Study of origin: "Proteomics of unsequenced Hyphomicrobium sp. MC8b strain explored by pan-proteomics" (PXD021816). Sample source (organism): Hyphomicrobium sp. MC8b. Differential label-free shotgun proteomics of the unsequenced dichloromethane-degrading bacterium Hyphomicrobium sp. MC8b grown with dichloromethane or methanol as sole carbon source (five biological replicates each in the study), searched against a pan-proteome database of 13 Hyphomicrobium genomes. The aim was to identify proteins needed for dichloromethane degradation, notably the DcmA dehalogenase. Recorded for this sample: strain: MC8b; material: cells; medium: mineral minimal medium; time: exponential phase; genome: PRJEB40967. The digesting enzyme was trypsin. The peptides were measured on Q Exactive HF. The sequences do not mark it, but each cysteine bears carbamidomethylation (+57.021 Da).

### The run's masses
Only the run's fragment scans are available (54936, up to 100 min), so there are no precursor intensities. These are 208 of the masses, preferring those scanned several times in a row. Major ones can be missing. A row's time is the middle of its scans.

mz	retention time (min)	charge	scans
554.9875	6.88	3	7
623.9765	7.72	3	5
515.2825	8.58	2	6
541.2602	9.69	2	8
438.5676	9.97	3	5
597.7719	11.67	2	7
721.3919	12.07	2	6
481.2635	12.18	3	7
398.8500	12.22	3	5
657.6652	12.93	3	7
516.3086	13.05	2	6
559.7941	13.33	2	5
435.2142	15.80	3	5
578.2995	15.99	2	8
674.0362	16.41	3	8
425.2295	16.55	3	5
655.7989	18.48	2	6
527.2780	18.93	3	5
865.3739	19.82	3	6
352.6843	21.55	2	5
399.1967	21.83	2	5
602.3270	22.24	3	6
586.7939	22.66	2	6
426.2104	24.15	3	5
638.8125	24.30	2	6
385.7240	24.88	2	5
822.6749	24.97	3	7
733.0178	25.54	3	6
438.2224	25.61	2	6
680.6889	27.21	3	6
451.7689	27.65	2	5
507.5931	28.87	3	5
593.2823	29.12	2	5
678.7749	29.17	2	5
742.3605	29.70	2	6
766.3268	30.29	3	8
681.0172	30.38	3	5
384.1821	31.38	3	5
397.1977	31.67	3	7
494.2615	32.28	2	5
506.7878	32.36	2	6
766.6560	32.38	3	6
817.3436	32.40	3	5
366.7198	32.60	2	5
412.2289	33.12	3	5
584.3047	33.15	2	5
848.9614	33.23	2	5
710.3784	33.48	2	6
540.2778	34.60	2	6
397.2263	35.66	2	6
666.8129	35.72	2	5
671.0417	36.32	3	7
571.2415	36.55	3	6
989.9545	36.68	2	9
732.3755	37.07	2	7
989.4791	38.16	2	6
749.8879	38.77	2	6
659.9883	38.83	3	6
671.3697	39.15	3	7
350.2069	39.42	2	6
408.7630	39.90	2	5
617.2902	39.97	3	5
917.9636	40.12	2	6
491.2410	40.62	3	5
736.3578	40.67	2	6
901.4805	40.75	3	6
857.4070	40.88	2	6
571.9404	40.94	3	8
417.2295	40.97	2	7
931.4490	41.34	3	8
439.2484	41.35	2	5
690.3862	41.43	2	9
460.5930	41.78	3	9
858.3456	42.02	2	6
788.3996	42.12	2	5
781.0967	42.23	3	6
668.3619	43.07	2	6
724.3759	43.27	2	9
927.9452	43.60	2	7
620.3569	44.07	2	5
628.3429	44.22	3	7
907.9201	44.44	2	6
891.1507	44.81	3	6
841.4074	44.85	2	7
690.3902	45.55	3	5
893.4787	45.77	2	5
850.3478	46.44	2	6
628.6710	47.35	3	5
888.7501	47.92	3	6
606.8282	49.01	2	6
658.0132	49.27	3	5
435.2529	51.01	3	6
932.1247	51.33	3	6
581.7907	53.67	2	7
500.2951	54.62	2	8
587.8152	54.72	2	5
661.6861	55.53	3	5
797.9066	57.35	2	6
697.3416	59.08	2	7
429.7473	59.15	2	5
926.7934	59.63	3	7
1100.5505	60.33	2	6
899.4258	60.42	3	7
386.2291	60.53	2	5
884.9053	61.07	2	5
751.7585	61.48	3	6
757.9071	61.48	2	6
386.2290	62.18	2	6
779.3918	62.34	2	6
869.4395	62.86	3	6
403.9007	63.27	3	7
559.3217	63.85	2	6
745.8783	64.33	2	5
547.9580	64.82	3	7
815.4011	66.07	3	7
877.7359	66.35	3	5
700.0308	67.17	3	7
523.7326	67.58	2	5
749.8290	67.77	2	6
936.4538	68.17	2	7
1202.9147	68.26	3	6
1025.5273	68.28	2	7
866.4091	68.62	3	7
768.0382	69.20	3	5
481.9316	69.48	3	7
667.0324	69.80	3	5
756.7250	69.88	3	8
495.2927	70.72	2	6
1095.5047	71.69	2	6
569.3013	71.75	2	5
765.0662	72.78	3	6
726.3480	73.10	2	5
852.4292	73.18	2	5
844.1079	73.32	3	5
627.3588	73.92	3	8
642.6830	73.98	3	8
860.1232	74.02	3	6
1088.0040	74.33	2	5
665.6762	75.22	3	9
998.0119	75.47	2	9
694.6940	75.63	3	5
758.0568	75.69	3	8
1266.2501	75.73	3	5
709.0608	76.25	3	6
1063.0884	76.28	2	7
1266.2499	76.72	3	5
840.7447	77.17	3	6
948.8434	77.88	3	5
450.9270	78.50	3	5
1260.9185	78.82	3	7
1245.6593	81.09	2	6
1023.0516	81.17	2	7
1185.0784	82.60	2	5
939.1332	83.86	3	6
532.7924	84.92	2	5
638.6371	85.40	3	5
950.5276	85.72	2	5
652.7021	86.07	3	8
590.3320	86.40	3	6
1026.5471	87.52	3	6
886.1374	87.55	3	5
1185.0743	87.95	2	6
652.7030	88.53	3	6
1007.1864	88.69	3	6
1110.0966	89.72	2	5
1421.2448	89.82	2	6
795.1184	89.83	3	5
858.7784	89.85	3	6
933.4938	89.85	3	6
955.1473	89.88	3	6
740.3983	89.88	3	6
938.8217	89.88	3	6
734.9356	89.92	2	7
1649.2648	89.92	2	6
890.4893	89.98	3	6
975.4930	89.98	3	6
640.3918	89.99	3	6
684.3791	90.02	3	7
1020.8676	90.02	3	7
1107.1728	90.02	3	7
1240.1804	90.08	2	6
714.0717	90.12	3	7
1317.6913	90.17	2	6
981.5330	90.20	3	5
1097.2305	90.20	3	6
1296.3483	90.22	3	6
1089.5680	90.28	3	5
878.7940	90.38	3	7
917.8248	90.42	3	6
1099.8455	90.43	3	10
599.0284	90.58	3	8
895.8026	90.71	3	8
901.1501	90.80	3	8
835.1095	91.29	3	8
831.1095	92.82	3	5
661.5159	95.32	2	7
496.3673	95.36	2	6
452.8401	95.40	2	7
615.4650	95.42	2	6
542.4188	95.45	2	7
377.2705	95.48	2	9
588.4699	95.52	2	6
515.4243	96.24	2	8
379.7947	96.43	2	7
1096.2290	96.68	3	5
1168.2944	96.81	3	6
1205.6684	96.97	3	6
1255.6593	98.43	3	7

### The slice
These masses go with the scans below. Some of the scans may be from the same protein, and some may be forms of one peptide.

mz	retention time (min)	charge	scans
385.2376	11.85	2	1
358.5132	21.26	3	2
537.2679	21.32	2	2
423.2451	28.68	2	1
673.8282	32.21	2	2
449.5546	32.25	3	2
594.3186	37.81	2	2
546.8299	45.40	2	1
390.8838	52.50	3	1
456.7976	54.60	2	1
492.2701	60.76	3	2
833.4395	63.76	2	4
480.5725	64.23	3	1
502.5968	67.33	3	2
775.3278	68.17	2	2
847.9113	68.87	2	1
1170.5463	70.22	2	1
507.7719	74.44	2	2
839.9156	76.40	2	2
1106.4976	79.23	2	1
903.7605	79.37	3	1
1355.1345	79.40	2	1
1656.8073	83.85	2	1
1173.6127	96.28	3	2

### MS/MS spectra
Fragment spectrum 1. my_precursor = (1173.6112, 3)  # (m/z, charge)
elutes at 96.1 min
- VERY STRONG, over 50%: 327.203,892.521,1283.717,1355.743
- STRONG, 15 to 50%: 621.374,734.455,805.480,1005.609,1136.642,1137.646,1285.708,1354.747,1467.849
Annotation:
621.374: y5
734.455: y6
805.480: y7
892.521: y8
1005.609: y9
1136.642: y10
1283.717: y11
1354.747: y12
1467.849: y13
327.203: b3
1137.646: y10 13C
1355.743: y12 13C
Top candidate: VQVMTADGVVAHVAGASEAQELAFMLSALVAYLR selected as M+1 (confidence 85%); else another sequence or form (confidence 15%)
From: Heterodimeric methylmalonyl-CoA mutase small subunit (SAMN04488557_0729, A0A1I7MXZ7, Hyphomicrobium facile)

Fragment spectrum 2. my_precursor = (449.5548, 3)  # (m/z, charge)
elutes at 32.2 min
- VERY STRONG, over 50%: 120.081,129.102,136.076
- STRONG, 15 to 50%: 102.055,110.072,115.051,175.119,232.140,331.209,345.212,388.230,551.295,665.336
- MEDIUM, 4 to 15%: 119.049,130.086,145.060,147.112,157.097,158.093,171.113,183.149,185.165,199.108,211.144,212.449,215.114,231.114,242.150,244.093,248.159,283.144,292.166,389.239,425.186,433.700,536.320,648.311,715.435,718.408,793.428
Annotation:
175.119: y1
232.140: y2
331.209: y3
388.230: y4
551.295: y5
665.336: y6
793.428: y7
115.051: b2
244.093: b3
158.093: y1-NH3
215.114: y2-NH3
648.311: y6-NH3
129.102: int. GV-CO
157.097: int. GV
292.166: int. YK
102.055: Imm-E
120.081: Imm-F
136.076: Imm-Y
Top candidate: GGEFYKNYGVGR (confidence 99%)
From: NADH dehydrogenase (Quinone) (HYPDE_35918, N0BFG3, Hyphomicrobium denitrificans)

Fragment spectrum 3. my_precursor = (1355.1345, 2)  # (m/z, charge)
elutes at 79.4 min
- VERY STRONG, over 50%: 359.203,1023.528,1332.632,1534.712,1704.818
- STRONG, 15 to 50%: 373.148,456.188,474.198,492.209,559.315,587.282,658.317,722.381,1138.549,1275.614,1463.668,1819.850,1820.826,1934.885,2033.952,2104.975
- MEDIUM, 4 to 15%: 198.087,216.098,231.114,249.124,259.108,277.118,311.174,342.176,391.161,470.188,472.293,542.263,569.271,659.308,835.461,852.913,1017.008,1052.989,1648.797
Annotation:
359.203: y3
472.293: y4
559.315: y5
722.381: y6
835.461: y7
1023.528: y9
1138.549: y10
1275.614: y11
1332.632: y12
1463.668: y13
1534.712: y14
1704.818: y16
852.913: y16²⁺
1819.850: y17
1934.885: y18
2033.952: y19
2104.975: y20
1052.989: y20²⁺
277.118: b2
391.161: b3
492.209: b4
342.176: y3-NH3
259.108: b2-H2O
373.148: b3-H2O
474.198: b4-H2O
587.282: b5-H2O
658.317: b6-H2O
659.308: b6-NH3
249.124: a2
198.087: int. NT-H2O
216.098: int. NT
Top candidate: EFNTIAVDDGIAMGHDGMLYSLPSR (confidence 99%)
From: Dihydroxy-acid dehydratase (ilvD, N0B089, Hyphomicrobium denitrificans)

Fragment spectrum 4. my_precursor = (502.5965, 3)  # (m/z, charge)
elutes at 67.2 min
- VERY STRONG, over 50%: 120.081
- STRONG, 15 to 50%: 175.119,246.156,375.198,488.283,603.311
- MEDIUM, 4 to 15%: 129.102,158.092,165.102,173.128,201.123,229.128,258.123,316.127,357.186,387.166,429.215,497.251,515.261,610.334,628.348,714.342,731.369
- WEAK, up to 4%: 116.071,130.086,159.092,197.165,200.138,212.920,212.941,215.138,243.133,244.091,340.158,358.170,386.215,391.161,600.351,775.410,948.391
Annotation:
175.119: y1
246.156: y2
375.198: y3
488.283: y4
603.311: y5
731.369: y6
200.138: b2
386.215: b3
515.261: b4
628.348: b5
775.410: b6
158.092: y1-NH3
229.128: y2-NH3
357.186: y3-H2O
358.170: y3-NH3
714.342: y6-NH3
497.251: b4-H2O
610.334: b5-H2O
600.351: a5
215.138: int. EI-CO
243.133: int. EI
244.091: int. QD
258.123: int. AW
316.127: int. WE
387.166: int. AWE
391.161: int. FQD
429.215: int. WEI
120.081: Imm-F
159.092: Imm-W
Top candidate: KAWEIFQDIEAR (confidence 99%)
From: Heterodimeric methylmalonyl-CoA mutase small subunit (SAMN04488557_0729, A0A1I7MXZ7, Hyphomicrobium facile)

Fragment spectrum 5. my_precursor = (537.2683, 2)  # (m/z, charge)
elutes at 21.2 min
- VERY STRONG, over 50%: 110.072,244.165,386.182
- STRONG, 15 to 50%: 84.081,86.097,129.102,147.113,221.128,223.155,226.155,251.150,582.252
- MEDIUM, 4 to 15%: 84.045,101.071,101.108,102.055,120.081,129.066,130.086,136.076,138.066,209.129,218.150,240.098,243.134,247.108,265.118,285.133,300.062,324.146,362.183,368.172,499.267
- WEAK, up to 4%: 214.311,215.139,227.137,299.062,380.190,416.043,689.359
Annotation:
147.113: y1
244.165: y2
386.182: b3
499.267: b4
129.102: y1-H2O
130.086: y1-NH3
226.155: y2-H2O
227.137: y2-NH3
368.172: b3-H2O
221.128: a2
215.139: int. IE-CO
223.155: int. HI-CO
243.134: int. IE
251.150: int. HI
285.133: int. FH
362.183: int. HIE-H2O
380.190: int. HIE
84.045: Imm-E-H2O
84.081: Imm-K-NH3
86.097: Imm-L/I
101.108: Imm-K
102.055: Imm-E
110.072: Imm-H
120.081: Imm-F
Top candidate: TFHIESDPK (confidence 95%)
From: Heterodimeric methylmalonyl-CoA mutase small subunit (SAMN04488557_0729, A0A1I7MXZ7, Hyphomicrobium facile)

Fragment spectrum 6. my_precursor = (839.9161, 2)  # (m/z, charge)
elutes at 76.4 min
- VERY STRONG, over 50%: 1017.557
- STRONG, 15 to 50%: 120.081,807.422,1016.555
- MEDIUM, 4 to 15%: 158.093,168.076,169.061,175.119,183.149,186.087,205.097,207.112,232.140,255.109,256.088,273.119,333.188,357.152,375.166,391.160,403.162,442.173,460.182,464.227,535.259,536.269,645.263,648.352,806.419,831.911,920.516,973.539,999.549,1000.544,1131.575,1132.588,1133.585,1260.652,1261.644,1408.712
Annotation:
175.119: y1
232.140: y2
333.188: y3
464.227: y4
648.352: y6
806.419: y8
1016.555: y10
1131.575: y11
186.087: b2
273.119: b3
168.076: b2-H2O
169.061: b2-NH3
255.109: b3-H2O
403.162: b4-NH3
460.182: b5-NH3
645.263: b7-H2O
158.093: a2
205.097: int. FG
391.160: int. FGAD
120.081: Imm-F
Top candidate: QGSFGADPLGTLAMTGR (confidence 50%); else QGSFGADPIGTLAMTGR (confidence 50%)
Mass alone cannot separate the I and L versions.
From: Heterodimeric methylmalonyl-CoA mutase small subunit (SAMN04488557_0729, A0A1I7MXZ7, Hyphomicrobium facile)

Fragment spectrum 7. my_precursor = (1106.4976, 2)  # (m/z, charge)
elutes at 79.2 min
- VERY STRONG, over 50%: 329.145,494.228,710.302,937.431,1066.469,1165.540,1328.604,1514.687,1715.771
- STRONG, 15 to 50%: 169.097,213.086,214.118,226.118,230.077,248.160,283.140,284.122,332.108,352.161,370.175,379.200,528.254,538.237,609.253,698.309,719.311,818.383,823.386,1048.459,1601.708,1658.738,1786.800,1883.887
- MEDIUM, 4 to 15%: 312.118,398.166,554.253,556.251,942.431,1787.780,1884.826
Annotation: nothing assigned
Top candidate: unknown

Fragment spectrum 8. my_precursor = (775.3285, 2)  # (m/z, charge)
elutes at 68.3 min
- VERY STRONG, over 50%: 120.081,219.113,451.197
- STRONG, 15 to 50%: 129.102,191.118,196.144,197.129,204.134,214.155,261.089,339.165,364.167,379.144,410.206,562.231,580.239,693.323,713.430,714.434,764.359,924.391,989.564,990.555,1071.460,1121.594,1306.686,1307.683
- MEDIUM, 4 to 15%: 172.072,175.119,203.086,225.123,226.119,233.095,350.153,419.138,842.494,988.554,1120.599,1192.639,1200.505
Annotation:
204.134: y2
364.167: y3
451.197: y4
580.239: y5
693.323: y6
764.359: y7
924.391: y8
1071.460: y9
1200.505: y10
219.113: b2
350.153: b3
129.102: y1-H2O
562.231: y5-H2O
191.118: a2
203.086: int. AM
233.095: int. ME-CO
261.089: int. ME
379.144: int. FCA
120.081: Imm-F
Top candidate: FAMEFCAIESCGK (confidence 99%)
From: NADH dehydrogenase (Quinone) (HYPDE_35918, N0BFG3, Hyphomicrobium denitrificans)

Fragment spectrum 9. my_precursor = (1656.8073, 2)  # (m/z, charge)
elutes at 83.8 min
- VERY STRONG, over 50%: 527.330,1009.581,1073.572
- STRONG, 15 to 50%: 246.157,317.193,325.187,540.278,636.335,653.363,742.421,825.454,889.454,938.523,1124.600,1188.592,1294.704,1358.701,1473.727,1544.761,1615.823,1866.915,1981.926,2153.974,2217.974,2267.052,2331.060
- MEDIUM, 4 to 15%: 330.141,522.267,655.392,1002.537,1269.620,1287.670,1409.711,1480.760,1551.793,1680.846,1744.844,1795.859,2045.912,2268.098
Annotation: nothing assigned
Top candidate: not identified

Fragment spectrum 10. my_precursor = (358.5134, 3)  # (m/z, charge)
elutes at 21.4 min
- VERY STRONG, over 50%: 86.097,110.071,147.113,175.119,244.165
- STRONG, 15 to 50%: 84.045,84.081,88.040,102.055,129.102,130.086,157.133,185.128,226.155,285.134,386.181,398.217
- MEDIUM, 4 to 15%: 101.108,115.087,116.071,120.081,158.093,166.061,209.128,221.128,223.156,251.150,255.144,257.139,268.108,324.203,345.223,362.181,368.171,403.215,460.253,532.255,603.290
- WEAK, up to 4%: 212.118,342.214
The same neutral mass as scan 5, at another charge and at about the same time. Shared peaks include that scan's b3, y1 and y2.
Annotation:
147.113: y1
244.165: y2
386.181: b3
129.102: y1-H2O
130.086: y1-NH3
226.155: y2-H2O
368.171: b3-H2O
221.128: a2
223.156: int. HI-CO
251.150: int. HI
257.139: int. FH-CO
285.134: int. FH
398.217: int. FHI
84.045: Imm-E-H2O
84.081: Imm-K-NH3
86.097: Imm-L/I
88.040: Imm-D
101.108: Imm-K
102.055: Imm-E
110.071: Imm-H
120.081: Imm-F
Top candidate: TFHIESDPK (confidence 90%)
From: Heterodimeric methylmalonyl-CoA mutase small subunit (SAMN04488557_0729, A0A1I7MXZ7, Hyphomicrobium facile)

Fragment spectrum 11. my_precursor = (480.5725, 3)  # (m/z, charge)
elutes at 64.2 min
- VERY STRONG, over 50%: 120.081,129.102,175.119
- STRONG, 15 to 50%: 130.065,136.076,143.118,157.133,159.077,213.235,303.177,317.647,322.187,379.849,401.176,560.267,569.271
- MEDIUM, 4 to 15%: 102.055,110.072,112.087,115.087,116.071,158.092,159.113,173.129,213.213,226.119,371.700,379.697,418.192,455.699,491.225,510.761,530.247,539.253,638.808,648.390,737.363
Annotation: nothing assigned
Top candidate: none found

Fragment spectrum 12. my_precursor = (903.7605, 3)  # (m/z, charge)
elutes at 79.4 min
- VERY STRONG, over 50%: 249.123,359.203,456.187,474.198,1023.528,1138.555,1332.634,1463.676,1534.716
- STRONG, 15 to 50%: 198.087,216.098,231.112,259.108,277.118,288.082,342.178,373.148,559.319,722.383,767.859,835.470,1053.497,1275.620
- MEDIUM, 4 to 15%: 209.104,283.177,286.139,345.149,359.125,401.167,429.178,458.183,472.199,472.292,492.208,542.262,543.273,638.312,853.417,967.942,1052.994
Same neutral mass as scan 3, at another charge and at about the same time. Shared peaks include that scan's y7, y9, y10, y11, y12, y13, y14 and y20²⁺.
Annotation:
359.203: y3
472.292: y4
559.319: y5
722.383: y6
835.470: y7
1023.528: y9
1138.555: y10
1275.620: y11
638.312: y11²⁺
1332.634: y12
1463.676: y13
1534.716: y14
767.859: y14²⁺
967.942: y18²⁺
1052.994: y20²⁺
277.118: b2
492.208: b4
342.178: y3-NH3
259.108: b2-H2O
373.148: b3-H2O
474.198: b4-H2O
249.123: a2
198.087: int. NT-H2O
216.098: int. NT
286.139: int. AVD
288.082: int. DDG
401.167: int. AVDD
1053.497: y20²⁺ 13C
Top candidate: EFNTIAVDDGIAMGHDGMLYSLPSR (confidence 99%)
From: Dihydroxy-acid dehydratase (ilvD, N0B089, Hyphomicrobium denitrificans)

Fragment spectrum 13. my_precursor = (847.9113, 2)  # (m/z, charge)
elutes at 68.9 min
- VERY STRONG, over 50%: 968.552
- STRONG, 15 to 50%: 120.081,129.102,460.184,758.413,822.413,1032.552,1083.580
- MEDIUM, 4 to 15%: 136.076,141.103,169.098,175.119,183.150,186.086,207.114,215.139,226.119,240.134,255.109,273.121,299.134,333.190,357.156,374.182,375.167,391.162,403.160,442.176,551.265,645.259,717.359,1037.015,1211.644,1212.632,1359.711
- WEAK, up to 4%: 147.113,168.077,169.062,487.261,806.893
Annotation:
175.119: y1
333.190: y3
551.265: y5
822.413: y8
1032.552: y10
186.086: b2
273.121: b3
487.261: y5-CH4SO
758.413: y8-CH4SO
968.552: y10-CH4SO
1083.580: y11-CH4SO
1211.644: y13-CH4SO
168.077: b2-H2O
169.062: b2-NH3
255.109: b3-H2O
403.160: b4-NH3
460.184: b5-NH3
645.259: b7-H2O
215.139: int. TL
391.162: int. FGAD
120.081: Imm-F
Top candidate: QGSFGADPLGTLAM(+15.99)TGR (confidence 45%); else QGSFGADPIGTLAM(+15.99)TGR (confidence 45%)
Mass alone cannot separate the I and L versions.
From: Heterodimeric methylmalonyl-CoA mutase small subunit (SAMN04488557_0729, A0A1I7MXZ7, Hyphomicrobium facile)

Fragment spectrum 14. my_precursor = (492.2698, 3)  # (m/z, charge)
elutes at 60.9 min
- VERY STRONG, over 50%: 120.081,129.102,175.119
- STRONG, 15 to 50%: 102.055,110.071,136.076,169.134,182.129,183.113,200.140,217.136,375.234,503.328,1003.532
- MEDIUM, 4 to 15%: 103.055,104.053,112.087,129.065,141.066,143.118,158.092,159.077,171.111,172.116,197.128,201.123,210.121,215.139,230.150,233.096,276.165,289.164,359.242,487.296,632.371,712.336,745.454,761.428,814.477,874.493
Annotation:
175.119: y1
276.165: y2
375.234: y3
503.328: y4
632.371: y5
745.454: y6
874.493: y7
1003.532: y8
158.092: y1-NH3
210.121: b2-H2O
712.336: b6-H2O
200.140: a2
102.055: Imm-E
104.053: Imm-M
112.087: Imm-R-NH3
Top candidate: QVLMEELEKVTR (confidence 99%)
From: Signal recognition particle receptor FtsY (ftsY, A0A1I7NSS8, Hyphomicrobium facile)

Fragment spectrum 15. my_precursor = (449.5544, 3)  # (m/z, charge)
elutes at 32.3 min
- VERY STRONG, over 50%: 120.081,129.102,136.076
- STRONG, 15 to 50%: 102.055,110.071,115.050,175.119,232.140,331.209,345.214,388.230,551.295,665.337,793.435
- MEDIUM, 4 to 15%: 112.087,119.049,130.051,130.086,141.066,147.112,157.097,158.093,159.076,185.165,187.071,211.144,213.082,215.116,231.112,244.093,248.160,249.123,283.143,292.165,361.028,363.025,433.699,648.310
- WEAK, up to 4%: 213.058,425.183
The same precursor as scan 2 and at about the same time. Shared peaks include scan 2's b3, y1, y2, y3, y4, y5, y6 and y7.
Annotation:
175.119: y1
232.140: y2
331.209: y3
388.230: y4
551.295: y5
665.337: y6
793.435: y7
115.050: b2
244.093: b3
158.093: y1-NH3
215.116: y2-NH3
648.310: y6-NH3
129.102: int. GV-CO
157.097: int. GV
159.076: int. GE-CO
187.071: int. GE
292.165: int. YK
102.055: Imm-E
112.087: Imm-R-NH3
120.081: Imm-F
136.076: Imm-Y
Top candidate: GGEFYKNYGVGR (confidence 99%)
From: NADH dehydrogenase (Quinone) (HYPDE_35918, N0BFG3, Hyphomicrobium denitrificans)

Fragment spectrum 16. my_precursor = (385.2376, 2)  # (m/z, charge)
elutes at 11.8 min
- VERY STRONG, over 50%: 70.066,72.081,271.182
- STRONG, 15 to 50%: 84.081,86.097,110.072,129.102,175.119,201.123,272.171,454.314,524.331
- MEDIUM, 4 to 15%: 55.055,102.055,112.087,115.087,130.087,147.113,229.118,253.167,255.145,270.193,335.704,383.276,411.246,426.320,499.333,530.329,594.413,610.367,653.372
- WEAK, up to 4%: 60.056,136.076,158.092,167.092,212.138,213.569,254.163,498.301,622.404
Annotation: nothing assigned
Top candidate: unknown

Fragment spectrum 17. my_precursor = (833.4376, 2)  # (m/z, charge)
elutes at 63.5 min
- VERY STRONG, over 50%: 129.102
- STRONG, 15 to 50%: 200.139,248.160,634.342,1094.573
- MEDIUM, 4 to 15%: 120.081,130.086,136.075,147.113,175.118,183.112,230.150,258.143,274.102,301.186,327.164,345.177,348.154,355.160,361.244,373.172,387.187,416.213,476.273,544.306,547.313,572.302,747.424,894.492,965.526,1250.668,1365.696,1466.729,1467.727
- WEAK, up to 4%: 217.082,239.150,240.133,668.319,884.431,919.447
Annotation: nothing assigned
Top candidate: no reliable match

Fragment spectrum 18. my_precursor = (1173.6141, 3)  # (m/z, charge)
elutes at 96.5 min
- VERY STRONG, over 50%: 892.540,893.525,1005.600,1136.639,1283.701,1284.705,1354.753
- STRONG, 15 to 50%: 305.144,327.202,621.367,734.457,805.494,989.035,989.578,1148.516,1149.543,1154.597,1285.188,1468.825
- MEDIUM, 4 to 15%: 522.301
Annotation:
522.301: y4
621.367: y5
734.457: y6
805.494: y7
892.540: y8
1005.600: y9
1136.639: y10
1283.701: y11
1354.753: y12
327.202: b3
1284.705: y11 13C
Top candidate: VQVMTADGVVAHVAGASEAQELAFMLSALVAYLR selected as M+1 (confidence 90%)
From: Heterodimeric methylmalonyl-CoA mutase small subunit (SAMN04488557_0729, A0A1I7MXZ7, Hyphomicrobium facile)

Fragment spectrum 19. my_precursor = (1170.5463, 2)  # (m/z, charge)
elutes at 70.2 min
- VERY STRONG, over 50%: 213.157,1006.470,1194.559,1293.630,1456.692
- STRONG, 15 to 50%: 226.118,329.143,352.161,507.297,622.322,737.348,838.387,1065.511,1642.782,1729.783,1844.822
Annotation:
507.297: y4
622.322: y5
737.348: y6
838.387: y7
1065.511: y9
1194.559: y10
1293.630: y11
1456.692: y12
1642.782: y13
1729.783: y14
1006.470: y18²⁺
329.143: b3
226.118: int. PAG
Top candidate: VNDPAGGSWYVENLTDDM(+15.99)AK(+14.02)K (confidence 70%); else VNDPAGGSWYVENLTDD(+14.02)M(+15.99)AKK (confidence 10%); else VNDPAGGSWYVENLTDDM(+15.99)AKK(+14.02) (confidence 5%)
The site of the modification is ambiguous.
From: Heterodimeric methylmalonyl-CoA mutase small subunit (SAMN04488557_0729, A0A1I7MXZ7, Hyphomicrobium facile)

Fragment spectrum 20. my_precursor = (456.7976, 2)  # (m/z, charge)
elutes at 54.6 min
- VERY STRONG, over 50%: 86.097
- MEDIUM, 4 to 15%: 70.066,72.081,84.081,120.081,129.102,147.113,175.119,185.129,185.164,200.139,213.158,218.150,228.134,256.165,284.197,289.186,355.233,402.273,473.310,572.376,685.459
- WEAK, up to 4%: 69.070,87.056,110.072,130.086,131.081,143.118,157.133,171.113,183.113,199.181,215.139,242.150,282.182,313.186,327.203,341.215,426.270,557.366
Annotation:
147.113: y1
218.150: y2
289.186: y3
402.273: y4
473.310: y5
572.376: y6
685.459: y7
228.134: b3
341.215: b4
129.102: y1-H2O
130.086: y1-NH3
87.056: a2
200.139: a3
143.118: int. GI-CO
157.133: int. AI-CO
171.113: int. GI
185.129: int. AI
185.164: int. LV-CO
213.158: int. LV
256.165: int. AIA
284.197: int. GIL
327.203: int. AIAA
355.233: int. VAIA
72.081: Imm-V
84.081: Imm-K-NH3
86.097: Imm-L/I
Top candidate: GGILVAIAAK (confidence 99%)
From: Signal recognition particle receptor FtsY (ftsY, A0A1I7NSS8, Hyphomicrobium facile)

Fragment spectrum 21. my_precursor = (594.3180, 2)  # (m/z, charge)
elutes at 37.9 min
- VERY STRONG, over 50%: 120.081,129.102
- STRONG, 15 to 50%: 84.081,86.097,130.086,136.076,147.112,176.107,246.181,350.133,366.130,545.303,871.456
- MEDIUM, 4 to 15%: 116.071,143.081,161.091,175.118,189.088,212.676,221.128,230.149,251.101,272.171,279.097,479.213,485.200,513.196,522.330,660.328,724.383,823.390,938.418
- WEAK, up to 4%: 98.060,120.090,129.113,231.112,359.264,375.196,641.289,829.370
Annotation: nothing assigned
Top candidate: unknown

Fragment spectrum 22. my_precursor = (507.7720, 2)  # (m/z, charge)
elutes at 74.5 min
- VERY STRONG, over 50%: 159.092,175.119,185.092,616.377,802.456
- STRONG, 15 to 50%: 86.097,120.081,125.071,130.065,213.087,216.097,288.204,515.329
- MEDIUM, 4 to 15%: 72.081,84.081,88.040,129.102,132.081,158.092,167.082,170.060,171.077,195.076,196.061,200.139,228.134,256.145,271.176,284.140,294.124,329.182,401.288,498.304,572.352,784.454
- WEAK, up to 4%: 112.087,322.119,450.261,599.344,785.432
Annotation:
175.119: y1
288.204: y2
401.288: y3
515.329: y4
616.377: y5
802.456: y6
450.261: y7²⁺
213.087: b2
158.092: y1-NH3
271.176: y2-NH3
498.304: y4-NH3
784.454: y6-H2O
785.432: y6-NH3
195.076: b2-H2O
88.040: a1
185.092: a2
200.139: int. NI-CO
216.097: int. TN
228.134: int. NI
256.145: int. PW-CO
284.140: int. PW
329.182: int. TNI
86.097: Imm-L/I
112.087: Imm-R-NH3
159.092: Imm-W
Top candidate: DPWTNILR (confidence 99%)
From: Heterodimeric methylmalonyl-CoA mutase small subunit (SAMN04488557_0729, A0A1I7MXZ7, Hyphomicrobium facile)

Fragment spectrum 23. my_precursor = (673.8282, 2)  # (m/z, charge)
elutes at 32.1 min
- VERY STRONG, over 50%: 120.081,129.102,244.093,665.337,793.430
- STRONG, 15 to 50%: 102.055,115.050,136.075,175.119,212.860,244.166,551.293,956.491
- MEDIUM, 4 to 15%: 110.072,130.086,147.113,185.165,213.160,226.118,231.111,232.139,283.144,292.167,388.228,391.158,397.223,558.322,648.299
The same neutral mass as scan 15, in a different charge state and at about the same time. Shared peaks include scan 15's b2, b3, y1, y2, y4, y5, y6 and y7.
Annotation:
175.119: y1
232.139: y2
388.228: y4
551.293: y5
665.337: y6
793.430: y7
397.223: y7²⁺
956.491: y8
115.050: b2
244.093: b3
391.158: b4
648.299: y6-NH3
292.167: int. YK
102.055: Imm-E
120.081: Imm-F
136.075: Imm-Y
Top candidate: GGEFYKNYGVGR (confidence 99%)
From: NADH dehydrogenase (Quinone) (HYPDE_35918, N0BFG3, Hyphomicrobium denitrificans)

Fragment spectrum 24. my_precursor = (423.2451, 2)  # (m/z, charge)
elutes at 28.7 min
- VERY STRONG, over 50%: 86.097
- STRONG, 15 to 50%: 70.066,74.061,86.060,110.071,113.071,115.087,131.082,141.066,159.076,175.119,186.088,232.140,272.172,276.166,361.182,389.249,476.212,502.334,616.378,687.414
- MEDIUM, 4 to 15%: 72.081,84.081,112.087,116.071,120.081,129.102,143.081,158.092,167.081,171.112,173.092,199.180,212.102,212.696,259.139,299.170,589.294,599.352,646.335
Annotation:
175.119: y1
276.166: y2
389.249: y3
502.334: y4
616.378: y5
687.414: y6
159.076: b2
158.092: y1-NH3
259.139: y2-NH3
599.352: y5-NH3
141.066: b2-H2O
212.102: b3-H2O
131.082: a2
173.092: int. TA
186.088: int. AN
299.170: int. ANL
74.061: Imm-T
86.097: Imm-L/I
112.087: Imm-R-NH3
Top candidate: GTANLLTR (confidence 99%)
From: Protein-export membrane protein SecG (SAMN04488557_3906, A0A1I7NW39, Hyphomicrobium facile)

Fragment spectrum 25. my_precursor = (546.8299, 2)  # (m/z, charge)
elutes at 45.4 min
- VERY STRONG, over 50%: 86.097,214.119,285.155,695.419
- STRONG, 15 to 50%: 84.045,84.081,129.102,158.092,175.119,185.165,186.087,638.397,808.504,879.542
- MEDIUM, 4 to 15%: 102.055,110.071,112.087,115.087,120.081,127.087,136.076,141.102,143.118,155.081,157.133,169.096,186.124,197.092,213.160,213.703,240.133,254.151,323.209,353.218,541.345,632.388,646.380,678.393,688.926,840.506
Annotation:
175.119: y1
541.345: y5
638.397: y6
695.419: y7
808.504: y8
879.542: y9
214.119: b2
285.155: b3
158.092: y1-NH3
678.393: y7-NH3
197.092: b2-NH3
186.124: a2
127.087: int. GP-CO
155.081: int. GP
185.165: int. VL-CO
186.087: int. NA
213.160: int. VL
254.151: int. GPV
86.097: Imm-L/I
112.087: Imm-R-NH3
Top candidate: VNAIGPGPVLR (confidence 99%)
From: a variant or close relative of NAD(P)-dependent dehydrogenase, short-chain alcohol dehydrogenase family (SAMN04488557_2153, A0A1I7NH91, Hyphomicrobium facile)

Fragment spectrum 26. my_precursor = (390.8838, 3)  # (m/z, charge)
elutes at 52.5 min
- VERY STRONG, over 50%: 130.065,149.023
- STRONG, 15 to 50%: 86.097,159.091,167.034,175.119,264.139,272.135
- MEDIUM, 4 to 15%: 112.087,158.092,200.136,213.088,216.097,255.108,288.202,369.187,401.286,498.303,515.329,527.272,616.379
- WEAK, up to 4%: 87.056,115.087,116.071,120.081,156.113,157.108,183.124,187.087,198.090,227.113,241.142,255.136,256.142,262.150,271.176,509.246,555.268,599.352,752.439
Against scan 22, the neutral mass is about 156.10 Da heavier. Shared peaks include scan 22's y1, y2, y3, y4 and y5. Shifted by that mass: scan 22's b2 to 369.187 (b3 here).
Annotation:
175.119: y1
288.202: y2
401.286: y3
515.329: y4
616.379: y5
272.135: b2
369.187: b3
555.268: b4
157.108: y1-H2O
158.092: y1-NH3
271.176: y2-NH3
498.303: y4-NH3
599.352: y5-NH3
255.108: b2-NH3
527.272: a4
86.097: Imm-L/I
87.056: Imm-N
112.087: Imm-R-NH3
159.091: Imm-W
Top candidate: RDPWTNILR (confidence 99%)
From: Heterodimeric methylmalonyl-CoA mutase small subunit (SAMN04488557_0729, A0A1I7MXZ7, Hyphomicrobium facile)

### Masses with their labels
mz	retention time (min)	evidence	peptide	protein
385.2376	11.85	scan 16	unknown	-
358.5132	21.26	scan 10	TFHIESDPK	Heterodimeric methylmalonyl-CoA mutase small subunit (A0A1I7MXZ7)
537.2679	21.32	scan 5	TFHIESDPK	Heterodimeric methylmalonyl-CoA mutase small subunit (A0A1I7MXZ7)
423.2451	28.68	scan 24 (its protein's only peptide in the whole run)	GTANLLTR	Protein-export membrane protein SecG (A0A1I7NW39) (rests on one peptide)
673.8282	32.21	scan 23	GGEFYKNYGVGR	NADH dehydrogenase (Quinone) (N0BFG3)
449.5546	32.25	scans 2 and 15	GGEFYKNYGVGR	NADH dehydrogenase (Quinone) (N0BFG3)
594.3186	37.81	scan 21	unknown	-
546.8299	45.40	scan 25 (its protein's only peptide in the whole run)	VNAIGPGPVLR	a variant or close relative of NAD(P)-dependent dehydrogenase, short-chain alcohol dehydrogenase family (A0A1I7NH91) (rests on one peptide)
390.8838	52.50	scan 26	RDPWTNILR	Heterodimeric methylmalonyl-CoA mutase small subunit (A0A1I7MXZ7)
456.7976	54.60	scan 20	GGILVAIAAK	ftsY
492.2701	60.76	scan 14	QVLMEELEKVTR	ftsY
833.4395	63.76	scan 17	unknown	-
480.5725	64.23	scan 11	unknown	-
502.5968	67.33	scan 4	KAWEIFQDIEAR	Heterodimeric methylmalonyl-CoA mutase small subunit (A0A1I7MXZ7)
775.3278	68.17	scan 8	FAMEFCAIESCGK	NADH dehydrogenase (Quinone) (N0BFG3)
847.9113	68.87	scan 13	QGSFGADPLGTLAM(+15.99)TGR (I or L uncertain)	Heterodimeric methylmalonyl-CoA mutase small subunit (A0A1I7MXZ7)
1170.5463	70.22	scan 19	VNDPAGGSWYVENLTDDM(+15.99)AK(+14.02)K (site uncertain)	Heterodimeric methylmalonyl-CoA mutase small subunit (A0A1I7MXZ7)
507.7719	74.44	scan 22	DPWTNILR	Heterodimeric methylmalonyl-CoA mutase small subunit (A0A1I7MXZ7)
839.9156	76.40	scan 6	QGSFGADPLGTLAMTGR (I or L uncertain)	Heterodimeric methylmalonyl-CoA mutase small subunit (A0A1I7MXZ7)
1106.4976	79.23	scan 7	unknown	-
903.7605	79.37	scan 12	EFNTIAVDDGIAMGHDGMLYSLPSR	ilvD
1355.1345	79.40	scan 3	EFNTIAVDDGIAMGHDGMLYSLPSR	ilvD
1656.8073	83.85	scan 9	unknown	-
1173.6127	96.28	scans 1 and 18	VQVMTADGVVAHVAGASEAQELAFMLSALVAYLR selected as M+1	Heterodimeric methylmalonyl-CoA mutase small subunit (A0A1I7MXZ7)

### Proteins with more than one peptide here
- Scans 1, 4, 5, 6, 10, 13, 18, 19, 22 and 26: 7 peptides of Heterodimeric methylmalonyl-CoA mutase small subunit (SAMN04488557_0729, A0A1I7MXZ7, Hyphomicrobium facile). These scans cover residues 89-97, 174-190, 215-248, 318-326 and 378-409 of its 624 residues.
- Scans 2, 8, 15 and 23: 2 peptides of NADH dehydrogenase (Quinone) (HYPDE_35918, N0BFG3, Hyphomicrobium denitrificans). These scans cover residues 321-332 and 430-442 of its 521 residues.
- Scans 14 and 20: 2 peptides of Signal recognition particle receptor FtsY (ftsY, A0A1I7NSS8, Hyphomicrobium facile). These scans cover residues 260-271 and 323-332 of its 364 residues.